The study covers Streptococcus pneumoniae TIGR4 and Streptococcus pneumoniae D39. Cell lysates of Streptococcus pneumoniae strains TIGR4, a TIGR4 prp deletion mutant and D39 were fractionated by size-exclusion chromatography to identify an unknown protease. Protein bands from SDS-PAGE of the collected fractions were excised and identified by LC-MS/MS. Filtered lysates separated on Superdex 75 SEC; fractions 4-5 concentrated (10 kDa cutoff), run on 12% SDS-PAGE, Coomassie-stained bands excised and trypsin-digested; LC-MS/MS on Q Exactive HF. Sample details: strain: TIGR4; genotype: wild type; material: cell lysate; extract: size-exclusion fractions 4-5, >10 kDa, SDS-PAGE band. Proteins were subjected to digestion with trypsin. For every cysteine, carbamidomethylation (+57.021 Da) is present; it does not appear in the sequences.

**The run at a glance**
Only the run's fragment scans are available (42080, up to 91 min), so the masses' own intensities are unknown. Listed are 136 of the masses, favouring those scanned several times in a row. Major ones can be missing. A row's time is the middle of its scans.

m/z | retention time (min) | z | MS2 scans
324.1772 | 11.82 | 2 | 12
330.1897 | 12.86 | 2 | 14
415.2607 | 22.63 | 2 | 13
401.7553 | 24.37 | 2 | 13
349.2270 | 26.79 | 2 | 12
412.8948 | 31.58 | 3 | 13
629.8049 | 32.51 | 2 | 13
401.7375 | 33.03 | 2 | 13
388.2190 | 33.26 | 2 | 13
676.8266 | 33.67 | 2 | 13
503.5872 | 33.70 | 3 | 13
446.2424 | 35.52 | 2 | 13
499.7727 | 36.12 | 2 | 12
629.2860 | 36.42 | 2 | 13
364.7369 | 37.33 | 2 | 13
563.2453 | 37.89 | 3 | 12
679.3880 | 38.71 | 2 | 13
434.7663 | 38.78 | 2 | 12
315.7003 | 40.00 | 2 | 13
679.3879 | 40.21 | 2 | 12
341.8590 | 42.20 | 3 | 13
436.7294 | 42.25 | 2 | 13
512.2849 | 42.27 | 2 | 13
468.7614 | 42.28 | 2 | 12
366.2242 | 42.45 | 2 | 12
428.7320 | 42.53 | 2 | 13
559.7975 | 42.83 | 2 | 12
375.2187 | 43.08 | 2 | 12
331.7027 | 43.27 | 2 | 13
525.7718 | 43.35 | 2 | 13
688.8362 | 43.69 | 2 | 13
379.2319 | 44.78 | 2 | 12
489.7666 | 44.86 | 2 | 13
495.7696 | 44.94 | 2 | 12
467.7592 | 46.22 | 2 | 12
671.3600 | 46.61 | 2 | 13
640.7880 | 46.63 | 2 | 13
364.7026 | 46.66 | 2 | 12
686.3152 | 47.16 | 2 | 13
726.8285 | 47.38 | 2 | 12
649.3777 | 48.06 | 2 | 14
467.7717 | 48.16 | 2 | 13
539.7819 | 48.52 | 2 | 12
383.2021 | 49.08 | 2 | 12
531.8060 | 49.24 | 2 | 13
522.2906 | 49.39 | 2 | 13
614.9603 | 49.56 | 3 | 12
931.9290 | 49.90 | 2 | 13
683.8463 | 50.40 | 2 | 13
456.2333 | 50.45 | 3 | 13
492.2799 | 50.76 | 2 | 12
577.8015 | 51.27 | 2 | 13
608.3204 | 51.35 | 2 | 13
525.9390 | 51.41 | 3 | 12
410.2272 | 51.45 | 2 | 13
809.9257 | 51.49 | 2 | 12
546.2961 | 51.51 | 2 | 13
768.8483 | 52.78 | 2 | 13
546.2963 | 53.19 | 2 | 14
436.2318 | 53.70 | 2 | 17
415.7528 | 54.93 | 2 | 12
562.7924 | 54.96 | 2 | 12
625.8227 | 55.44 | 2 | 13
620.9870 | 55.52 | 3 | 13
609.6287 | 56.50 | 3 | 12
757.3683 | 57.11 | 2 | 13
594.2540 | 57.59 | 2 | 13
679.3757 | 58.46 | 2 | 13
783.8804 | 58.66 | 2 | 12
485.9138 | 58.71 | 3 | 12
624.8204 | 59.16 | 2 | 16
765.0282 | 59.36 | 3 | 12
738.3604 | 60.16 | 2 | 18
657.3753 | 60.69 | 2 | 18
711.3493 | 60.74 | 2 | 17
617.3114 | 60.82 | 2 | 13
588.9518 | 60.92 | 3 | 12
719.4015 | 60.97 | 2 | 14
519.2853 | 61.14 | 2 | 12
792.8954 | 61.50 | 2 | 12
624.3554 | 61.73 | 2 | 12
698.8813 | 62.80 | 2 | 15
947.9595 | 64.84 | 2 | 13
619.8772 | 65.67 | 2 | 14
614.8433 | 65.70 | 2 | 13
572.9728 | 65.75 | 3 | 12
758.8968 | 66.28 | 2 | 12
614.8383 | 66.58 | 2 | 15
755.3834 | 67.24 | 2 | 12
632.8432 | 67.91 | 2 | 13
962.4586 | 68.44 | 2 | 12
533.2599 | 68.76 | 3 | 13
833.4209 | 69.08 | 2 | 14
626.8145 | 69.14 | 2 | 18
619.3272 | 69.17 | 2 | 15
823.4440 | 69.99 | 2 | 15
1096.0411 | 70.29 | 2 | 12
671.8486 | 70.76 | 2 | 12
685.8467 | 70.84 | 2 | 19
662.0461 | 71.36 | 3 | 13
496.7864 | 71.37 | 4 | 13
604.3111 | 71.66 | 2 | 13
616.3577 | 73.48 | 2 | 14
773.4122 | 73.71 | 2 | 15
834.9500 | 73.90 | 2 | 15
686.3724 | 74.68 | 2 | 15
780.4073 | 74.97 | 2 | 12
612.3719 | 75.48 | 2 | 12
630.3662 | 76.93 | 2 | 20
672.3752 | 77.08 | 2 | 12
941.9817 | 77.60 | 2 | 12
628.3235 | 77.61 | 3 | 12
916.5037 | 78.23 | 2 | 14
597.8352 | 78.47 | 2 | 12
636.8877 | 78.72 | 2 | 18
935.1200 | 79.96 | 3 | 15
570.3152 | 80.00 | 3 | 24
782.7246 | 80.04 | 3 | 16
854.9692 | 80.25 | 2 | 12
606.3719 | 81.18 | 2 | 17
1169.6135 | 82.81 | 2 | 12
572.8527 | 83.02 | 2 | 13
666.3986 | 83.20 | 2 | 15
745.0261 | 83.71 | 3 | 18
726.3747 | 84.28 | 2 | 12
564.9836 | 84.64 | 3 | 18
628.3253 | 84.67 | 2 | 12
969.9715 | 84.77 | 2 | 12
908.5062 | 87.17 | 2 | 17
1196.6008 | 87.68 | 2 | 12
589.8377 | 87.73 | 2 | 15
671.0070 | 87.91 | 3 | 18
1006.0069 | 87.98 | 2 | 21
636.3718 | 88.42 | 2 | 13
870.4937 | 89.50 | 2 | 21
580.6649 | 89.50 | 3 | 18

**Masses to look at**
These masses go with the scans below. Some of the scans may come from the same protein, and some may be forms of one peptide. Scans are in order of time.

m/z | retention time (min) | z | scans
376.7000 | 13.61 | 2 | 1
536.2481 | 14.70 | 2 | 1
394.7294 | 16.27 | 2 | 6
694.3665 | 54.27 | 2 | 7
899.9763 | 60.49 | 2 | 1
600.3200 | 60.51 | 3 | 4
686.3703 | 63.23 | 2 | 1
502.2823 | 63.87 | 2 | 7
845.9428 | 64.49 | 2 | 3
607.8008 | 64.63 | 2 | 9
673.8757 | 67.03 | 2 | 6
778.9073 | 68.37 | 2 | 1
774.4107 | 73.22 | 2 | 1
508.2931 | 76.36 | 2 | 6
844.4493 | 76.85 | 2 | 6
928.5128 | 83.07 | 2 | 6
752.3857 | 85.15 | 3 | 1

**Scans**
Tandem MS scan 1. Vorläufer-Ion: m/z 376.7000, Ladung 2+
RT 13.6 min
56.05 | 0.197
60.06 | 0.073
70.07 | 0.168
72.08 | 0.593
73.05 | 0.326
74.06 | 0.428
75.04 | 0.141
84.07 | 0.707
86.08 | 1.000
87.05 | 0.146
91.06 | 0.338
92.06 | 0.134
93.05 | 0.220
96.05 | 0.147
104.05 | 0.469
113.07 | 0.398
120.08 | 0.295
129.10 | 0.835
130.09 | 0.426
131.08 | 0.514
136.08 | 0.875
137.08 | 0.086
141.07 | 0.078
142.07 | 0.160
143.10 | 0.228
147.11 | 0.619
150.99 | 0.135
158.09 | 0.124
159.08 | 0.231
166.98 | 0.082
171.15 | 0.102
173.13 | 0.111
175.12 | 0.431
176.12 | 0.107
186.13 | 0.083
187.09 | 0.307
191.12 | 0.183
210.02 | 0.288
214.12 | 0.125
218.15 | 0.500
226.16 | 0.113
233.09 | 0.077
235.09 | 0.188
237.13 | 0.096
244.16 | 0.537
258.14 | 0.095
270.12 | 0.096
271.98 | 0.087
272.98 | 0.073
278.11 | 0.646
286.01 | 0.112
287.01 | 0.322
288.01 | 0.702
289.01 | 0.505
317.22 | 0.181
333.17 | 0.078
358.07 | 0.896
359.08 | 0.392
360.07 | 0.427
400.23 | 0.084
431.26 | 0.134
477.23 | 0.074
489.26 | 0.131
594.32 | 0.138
Fragment annotation:
147.11 → y1
218.15 → y2
317.22 → y3
431.26 → y4
594.32 → y5
159.08 → b2
129.10 → y1-H2O
141.07 → b2-H2O
131.08 → a2
72.08 → V immonium
136.08 → Y immonium
137.08 → Y immonium 13C
Proposed peptide: GTYNVAK
Chance of being right: 90%

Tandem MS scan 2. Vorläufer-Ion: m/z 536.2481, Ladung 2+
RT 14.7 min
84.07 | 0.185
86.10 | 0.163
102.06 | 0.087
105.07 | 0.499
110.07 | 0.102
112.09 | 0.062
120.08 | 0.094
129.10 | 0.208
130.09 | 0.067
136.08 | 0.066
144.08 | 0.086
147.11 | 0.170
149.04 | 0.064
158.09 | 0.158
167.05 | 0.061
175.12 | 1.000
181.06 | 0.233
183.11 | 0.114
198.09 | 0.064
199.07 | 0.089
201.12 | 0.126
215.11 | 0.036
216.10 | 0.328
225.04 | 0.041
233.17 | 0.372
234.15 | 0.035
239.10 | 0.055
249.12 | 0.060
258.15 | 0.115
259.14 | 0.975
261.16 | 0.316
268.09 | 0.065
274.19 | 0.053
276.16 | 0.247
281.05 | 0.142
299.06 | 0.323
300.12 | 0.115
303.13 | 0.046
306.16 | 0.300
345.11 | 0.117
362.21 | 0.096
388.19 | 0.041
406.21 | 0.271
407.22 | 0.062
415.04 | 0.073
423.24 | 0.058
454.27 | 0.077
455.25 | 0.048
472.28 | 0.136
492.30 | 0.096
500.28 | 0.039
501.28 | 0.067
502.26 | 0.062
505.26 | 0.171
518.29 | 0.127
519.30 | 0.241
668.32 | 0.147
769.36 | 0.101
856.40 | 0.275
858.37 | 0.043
Fragment annotation:
175.12 → y1
274.19 → y2
505.26 → y4
668.32 → y5
769.36 → y6
856.40 → y7
303.13 → b3
158.09 → y1-NH3
198.09 → b2-H2O
199.07 → b2-NH3
112.09 → R-NH3 immonium
136.08 → Y immonium
Proposed peptide: SQSTYCAVR
Chance of being right: 99%

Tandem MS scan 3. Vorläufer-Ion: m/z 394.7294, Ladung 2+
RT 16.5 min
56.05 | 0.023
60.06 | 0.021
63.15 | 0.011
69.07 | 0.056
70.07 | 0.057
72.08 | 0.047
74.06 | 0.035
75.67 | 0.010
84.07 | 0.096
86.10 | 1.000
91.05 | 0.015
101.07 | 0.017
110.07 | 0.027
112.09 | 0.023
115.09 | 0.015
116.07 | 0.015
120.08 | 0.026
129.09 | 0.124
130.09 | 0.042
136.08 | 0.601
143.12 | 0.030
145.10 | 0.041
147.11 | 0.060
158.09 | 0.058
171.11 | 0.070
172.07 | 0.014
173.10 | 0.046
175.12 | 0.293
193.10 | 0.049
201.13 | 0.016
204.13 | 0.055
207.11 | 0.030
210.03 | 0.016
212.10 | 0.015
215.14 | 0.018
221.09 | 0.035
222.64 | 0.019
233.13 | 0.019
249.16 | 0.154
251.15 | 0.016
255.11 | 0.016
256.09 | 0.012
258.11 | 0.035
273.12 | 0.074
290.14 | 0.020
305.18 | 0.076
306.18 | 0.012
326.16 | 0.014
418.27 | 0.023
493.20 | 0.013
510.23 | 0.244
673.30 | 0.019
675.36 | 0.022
Fragment annotation:
147.11 → y1
204.13 → y2
305.18 → y3
418.27 → y4
675.36 → y7
171.11 → b2
130.09 → y1-NH3
201.13 → y4-NH3²⁺
143.12 → a2
258.11 → int GAE
74.06 → T immonium
86.10 → L/I immonium
Proposed peptide: LGAELTGK
Chance of being right: 80%
Alternatives: LGAEITGK (prob. 15%)
The sequence fits with Ile and with Leu.

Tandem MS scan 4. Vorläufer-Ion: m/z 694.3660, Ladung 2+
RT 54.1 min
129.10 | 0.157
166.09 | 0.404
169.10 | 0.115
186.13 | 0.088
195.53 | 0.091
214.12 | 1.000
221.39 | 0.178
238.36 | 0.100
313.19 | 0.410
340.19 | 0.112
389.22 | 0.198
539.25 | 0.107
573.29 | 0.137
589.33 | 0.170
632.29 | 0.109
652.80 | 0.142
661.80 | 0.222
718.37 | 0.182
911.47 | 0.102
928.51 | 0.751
Fragment annotation:
389.22 → y3
589.33 → y5
718.37 → y6
928.51 → y8
214.12 → b2
313.19 → b3
129.10 → y1-H2O
186.13 → a2
340.19 → int PLE
Proposed peptide: VNVM[Oxidation]PLESINQK
Chance of being right: 99%

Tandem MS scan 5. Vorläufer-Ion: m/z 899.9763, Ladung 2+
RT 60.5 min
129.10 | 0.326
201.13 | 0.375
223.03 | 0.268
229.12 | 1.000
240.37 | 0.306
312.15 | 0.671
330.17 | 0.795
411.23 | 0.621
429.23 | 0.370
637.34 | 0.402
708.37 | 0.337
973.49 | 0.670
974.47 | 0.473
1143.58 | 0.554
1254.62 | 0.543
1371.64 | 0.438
Fragment annotation:
637.34 → y6
708.37 → y7
973.49 → y9
1143.58 → y11
229.12 → b2
330.17 → b3
429.23 → b4
129.10 → y1-H2O
1254.62 → y12-NH3
312.15 → b3-H2O
411.23 → b4-H2O
201.13 → a2
Proposed peptide: VETVVQGLHQAGTGFQK
Chance of being right: 90%

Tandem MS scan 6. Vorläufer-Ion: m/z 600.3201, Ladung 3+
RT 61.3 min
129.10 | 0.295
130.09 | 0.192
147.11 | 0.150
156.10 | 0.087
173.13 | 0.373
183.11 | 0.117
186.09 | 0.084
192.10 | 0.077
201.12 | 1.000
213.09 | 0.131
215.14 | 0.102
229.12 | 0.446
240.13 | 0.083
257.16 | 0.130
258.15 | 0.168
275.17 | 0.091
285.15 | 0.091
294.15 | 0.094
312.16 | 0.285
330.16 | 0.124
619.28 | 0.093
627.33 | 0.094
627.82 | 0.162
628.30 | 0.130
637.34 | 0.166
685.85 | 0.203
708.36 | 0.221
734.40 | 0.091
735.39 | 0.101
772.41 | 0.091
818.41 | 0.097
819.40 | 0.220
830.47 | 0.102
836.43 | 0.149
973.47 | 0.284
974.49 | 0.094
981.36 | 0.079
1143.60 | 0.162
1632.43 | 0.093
Same neutral mass as scan 5, at another charge. The peaks in common include that scan's b2, b3, y6, y7, y9 and y11.
Fragment annotation:
147.11 → y1
275.17 → y2
240.13 → y4²⁺
637.34 → y6
708.36 → y7
836.43 → y8
973.47 → y9
1143.60 → y11
685.85 → y13²⁺
735.39 → y14²⁺
229.12 → b2
330.16 → b3
129.10 → y1-H2O
130.09 → y1-NH3
257.16 → y2-H2O
258.15 → y2-NH3
818.41 → y8-H2O
819.40 → y8-NH3
627.33 → y12-H2O²⁺
627.82 → y12-NH3²⁺
312.16 → b3-H2O
201.12 → a2
186.09 → int QG
285.15 → int VQG
Proposed peptide: VETVVQGLHQAGTGFQK
Chance of being right: 99%

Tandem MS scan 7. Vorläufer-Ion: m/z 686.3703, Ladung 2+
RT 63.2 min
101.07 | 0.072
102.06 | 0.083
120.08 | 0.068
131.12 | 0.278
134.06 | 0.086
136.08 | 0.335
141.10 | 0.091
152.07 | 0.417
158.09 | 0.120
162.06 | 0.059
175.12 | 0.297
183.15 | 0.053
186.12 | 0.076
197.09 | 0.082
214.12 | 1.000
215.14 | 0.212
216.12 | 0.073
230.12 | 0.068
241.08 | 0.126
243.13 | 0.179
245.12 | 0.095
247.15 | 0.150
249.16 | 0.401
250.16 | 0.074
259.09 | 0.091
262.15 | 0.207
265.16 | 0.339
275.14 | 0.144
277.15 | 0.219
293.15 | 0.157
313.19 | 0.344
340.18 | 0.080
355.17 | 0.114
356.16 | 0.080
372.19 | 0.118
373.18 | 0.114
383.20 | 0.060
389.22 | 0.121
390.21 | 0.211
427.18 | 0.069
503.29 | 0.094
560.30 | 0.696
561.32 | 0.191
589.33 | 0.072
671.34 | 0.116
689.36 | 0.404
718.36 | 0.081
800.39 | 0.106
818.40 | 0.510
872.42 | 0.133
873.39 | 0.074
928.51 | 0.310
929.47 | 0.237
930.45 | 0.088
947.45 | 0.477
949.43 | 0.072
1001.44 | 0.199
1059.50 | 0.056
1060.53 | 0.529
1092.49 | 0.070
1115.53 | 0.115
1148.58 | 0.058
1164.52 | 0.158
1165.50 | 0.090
Against scan 4, this peptide measures about 15.99 Da lighter. Shared peaks include scan 4's b2, b3, y3, y5, y6 and y8.
Fragment annotation:
389.22 → y3
589.33 → y5
718.36 → y6
928.51 → y8
214.12 → b2
313.19 → b3
372.19 → y3-NH3
197.09 → b2-NH3
186.12 → a2
101.07 → Q immonium
102.06 → E immonium
Proposed peptide: VNVMPLESINQK
Chance of being right: 99%

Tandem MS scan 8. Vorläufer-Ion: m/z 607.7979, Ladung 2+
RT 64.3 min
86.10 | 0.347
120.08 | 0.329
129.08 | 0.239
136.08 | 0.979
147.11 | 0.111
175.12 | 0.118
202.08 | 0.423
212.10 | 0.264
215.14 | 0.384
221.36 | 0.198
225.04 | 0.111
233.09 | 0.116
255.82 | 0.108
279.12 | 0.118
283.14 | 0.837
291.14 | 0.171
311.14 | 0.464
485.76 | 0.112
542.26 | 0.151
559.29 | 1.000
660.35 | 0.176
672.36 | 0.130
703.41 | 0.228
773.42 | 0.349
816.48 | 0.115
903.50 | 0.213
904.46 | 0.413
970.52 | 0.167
Fragment annotation:
175.12 → y1
559.29 → y5
672.36 → y6
773.42 → y7
904.46 → y8
311.14 → b2
542.26 → y5-NH3
283.14 → a2
215.14 → int TI
233.09 → int MT
279.12 → int FM
86.10 → L/I immonium
120.08 → F immonium
136.08 → Y immonium
Proposed peptide: YFMTIPEASR
Chance of being right: 99%

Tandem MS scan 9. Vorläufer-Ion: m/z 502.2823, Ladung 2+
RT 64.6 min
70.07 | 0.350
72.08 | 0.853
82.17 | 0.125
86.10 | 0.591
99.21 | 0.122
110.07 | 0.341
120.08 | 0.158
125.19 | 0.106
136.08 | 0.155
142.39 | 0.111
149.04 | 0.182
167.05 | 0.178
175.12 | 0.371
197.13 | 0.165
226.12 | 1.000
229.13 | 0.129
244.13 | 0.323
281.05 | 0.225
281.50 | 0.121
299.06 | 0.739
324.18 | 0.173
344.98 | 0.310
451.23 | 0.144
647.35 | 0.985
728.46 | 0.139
Fragment annotation:
175.12 → y1
451.23 → y3
647.35 → y5
324.18 → y5²⁺
244.13 → b3
226.12 → b3-H2O
197.13 → int PV
70.07 → P immonium
72.08 → V immonium
86.10 → L/I immonium
120.08 → F immonium
Proposed peptide: GSVIPVFER
Chance of being right: 95%

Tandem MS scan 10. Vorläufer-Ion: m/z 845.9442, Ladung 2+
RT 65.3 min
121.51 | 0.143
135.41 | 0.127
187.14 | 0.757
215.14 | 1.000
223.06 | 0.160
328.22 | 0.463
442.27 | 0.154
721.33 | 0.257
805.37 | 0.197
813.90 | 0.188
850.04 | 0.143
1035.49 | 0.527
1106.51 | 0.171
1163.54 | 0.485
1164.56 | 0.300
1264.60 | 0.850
Fragment annotation:
721.33 → y6
1035.49 → y10
1106.51 → y11
1163.54 → y12
1264.60 → y13
215.14 → b2
328.22 → b3
187.14 → a2
Proposed peptide: TILVTGAGGSIGSEICR
Chance of being right: 90%

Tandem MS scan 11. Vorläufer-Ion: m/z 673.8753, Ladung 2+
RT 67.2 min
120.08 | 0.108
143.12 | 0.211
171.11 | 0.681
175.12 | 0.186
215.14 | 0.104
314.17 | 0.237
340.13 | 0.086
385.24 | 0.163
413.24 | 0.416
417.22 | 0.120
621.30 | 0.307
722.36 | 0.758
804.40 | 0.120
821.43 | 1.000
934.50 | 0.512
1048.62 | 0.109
Fragment annotation:
175.12 → y1
417.22 → y3
621.30 → y5
722.36 → y6
821.43 → y7
934.50 → y8
171.11 → b2
413.24 → b4
804.40 → y7-NH3
143.12 → a2
385.24 → a4
314.17 → int AEL
120.08 → F immonium
Proposed peptide: VAELIVTGFNQR
Chance of being right: 99%

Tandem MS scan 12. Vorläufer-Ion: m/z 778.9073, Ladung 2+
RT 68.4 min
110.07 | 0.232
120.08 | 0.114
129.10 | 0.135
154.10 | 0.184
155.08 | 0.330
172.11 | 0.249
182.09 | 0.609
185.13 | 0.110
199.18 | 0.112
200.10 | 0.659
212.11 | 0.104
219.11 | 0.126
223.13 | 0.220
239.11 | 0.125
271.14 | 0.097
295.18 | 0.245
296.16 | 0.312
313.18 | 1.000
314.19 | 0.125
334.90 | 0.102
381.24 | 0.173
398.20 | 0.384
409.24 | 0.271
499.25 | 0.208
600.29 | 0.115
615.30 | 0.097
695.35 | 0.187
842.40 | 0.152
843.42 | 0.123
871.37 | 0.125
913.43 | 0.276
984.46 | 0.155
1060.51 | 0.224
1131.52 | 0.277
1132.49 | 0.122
Fragment annotation:
398.20 → y3
499.25 → y4
600.29 → y5
842.40 → y7
913.43 → y8
1060.51 → y9
1131.52 → y10
200.10 → b2
313.18 → b3
295.18 → b3-H2O
296.16 → b3-NH3
409.24 → b4-NH3
172.11 → a2
185.13 → int AI
219.11 → int AF
239.11 → int TH
110.07 → H immonium
120.08 → F immonium
Proposed peptide: QAIIAFANQTTHIE
Chance of being right: 99%

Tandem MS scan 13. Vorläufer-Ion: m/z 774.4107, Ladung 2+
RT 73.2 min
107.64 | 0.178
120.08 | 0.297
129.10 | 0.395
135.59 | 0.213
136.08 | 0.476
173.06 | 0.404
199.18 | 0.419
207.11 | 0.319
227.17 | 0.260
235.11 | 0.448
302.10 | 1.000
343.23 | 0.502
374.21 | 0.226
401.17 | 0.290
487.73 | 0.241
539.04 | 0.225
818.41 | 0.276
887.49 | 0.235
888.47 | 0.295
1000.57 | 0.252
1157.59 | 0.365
Fragment annotation:
343.23 → y3
887.49 → y8
1000.57 → y9
173.06 → b2
302.10 → b3
401.17 → b4
129.10 → y1-H2O
199.18 → int IL-CO
227.17 → int IL
120.08 → F immonium
Proposed peptide: DGEVFILDMGKPVK
Chance of being right: 90%

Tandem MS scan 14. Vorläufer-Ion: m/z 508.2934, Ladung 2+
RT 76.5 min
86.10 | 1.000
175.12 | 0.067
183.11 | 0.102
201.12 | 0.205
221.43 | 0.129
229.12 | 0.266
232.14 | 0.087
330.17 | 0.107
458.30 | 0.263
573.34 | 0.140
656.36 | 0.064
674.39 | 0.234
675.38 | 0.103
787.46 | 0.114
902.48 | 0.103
Fragment annotation:
175.12 → y1
232.14 → y2
458.30 → y4
573.34 → y5
674.39 → y6
787.46 → y7
902.48 → y8
229.12 → b2
656.36 → y6-H2O
201.12 → a2
330.17 → int DIT
86.10 → L/I immonium
Proposed peptide: IDITDLLGR
Chance of being right: 99%

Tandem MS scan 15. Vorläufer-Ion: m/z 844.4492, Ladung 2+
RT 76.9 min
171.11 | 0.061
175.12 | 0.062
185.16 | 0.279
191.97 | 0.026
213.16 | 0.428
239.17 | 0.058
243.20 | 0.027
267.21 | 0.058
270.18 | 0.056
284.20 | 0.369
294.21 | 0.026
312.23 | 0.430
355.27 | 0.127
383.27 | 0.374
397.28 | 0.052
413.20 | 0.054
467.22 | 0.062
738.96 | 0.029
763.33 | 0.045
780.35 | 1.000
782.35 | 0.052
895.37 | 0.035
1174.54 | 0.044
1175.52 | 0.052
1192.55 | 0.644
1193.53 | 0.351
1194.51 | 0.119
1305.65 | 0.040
Fragment annotation:
175.12 → y1
467.22 → y3
780.35 → y6
895.37 → y7
1192.55 → y10
1305.65 → y11
213.16 → b2
312.23 → b3
383.27 → b4
763.33 → y6-NH3
1174.54 → y10-H2O
1175.52 → y10-NH3
294.21 → b3-H2O
355.27 → a4
171.11 → int VA
284.20 → int IVA
397.28 → int IVAI
413.20 → int PSLD
Proposed peptide: VIVAIPSLDPSEYER
Chance of being right: 99%

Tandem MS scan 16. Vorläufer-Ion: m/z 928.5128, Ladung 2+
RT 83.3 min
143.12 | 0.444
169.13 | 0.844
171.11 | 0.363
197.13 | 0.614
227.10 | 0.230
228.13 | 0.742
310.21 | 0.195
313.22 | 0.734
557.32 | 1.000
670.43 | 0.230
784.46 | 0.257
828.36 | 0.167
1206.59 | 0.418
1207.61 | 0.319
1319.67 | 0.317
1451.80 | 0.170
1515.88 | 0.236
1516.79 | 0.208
Fragment annotation:
557.32 → y5
784.46 → y7
1206.59 → y11
1319.67 → y12
171.11 → b2
228.13 → b3
313.22 → y3-H2O
143.12 → a2
169.13 → int PV-CO
197.13 → int PV
310.21 → int IPV
Proposed peptide: LGGIPVLGSYDNLPELAK
Chance of being right: 90%

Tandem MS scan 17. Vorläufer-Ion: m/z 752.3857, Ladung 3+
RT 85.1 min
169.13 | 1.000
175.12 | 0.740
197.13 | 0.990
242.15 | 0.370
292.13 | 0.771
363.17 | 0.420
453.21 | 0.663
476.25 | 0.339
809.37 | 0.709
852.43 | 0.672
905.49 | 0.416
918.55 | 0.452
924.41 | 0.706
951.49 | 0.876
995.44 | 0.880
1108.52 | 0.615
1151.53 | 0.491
Fragment annotation:
175.12 → y1
453.21 → y3
809.37 → y6
924.41 → y7
995.44 → y8
1108.52 → y9
852.43 → b7
951.49 → b8
476.25 → b8²⁺
169.13 → int VP-CO
197.13 → int VP
242.15 → int IQ
Proposed peptide: KFQGIDYVPVIADIQDYDR
Chance of being right: 90%

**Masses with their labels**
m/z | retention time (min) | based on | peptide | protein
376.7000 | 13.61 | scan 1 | GTYNVAK | capD
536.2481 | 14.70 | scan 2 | SQSTYCAVR | capD
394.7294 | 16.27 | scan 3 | LGAELTGK (I or L uncertain) | capD
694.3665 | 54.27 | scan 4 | VNVM[Oxidation]PLESINQK | capD
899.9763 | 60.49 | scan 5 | VETVVQGLHQAGTGFQK | capD
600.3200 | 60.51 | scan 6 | VETVVQGLHQAGTGFQK | capD
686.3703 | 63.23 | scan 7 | VNVMPLESINQK | capD
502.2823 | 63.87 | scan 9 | GSVIPVFER | capD
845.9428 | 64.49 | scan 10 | TILVTGAGGSIGSEICR | capD
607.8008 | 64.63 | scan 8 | YFMTIPEASR | capD
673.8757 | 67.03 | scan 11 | VAELIVTGFNQR | capD
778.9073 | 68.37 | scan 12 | QAIIAFANQTTHIE | capD
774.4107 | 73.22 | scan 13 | DGEVFILDMGKPVK | capD
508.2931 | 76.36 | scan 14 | IDITDLLGR | capD
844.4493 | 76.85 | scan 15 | VIVAIPSLDPSEYER | capD
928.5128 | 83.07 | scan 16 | LGGIPVLGSYDNLPELAK | capD
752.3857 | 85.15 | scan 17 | KFQGIDYVPVIADIQDYDR | capD

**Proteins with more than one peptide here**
- Scans 1, 2, 3, 4, 5, 6, 7, 8, 9, 10, 11, 12, 13, 14, 15, 16 and 17: 15 peptides of Capsular polysaccharide biosynthesis protein (capD, A0A0H2ZRZ4). These scans cover residues 195-212, 219-233, 251-276, 286-310, 340-358, 397-403, 434-454, 463-471, 489-498, 509-522, 578-589 and 603-616 of its 616 residues.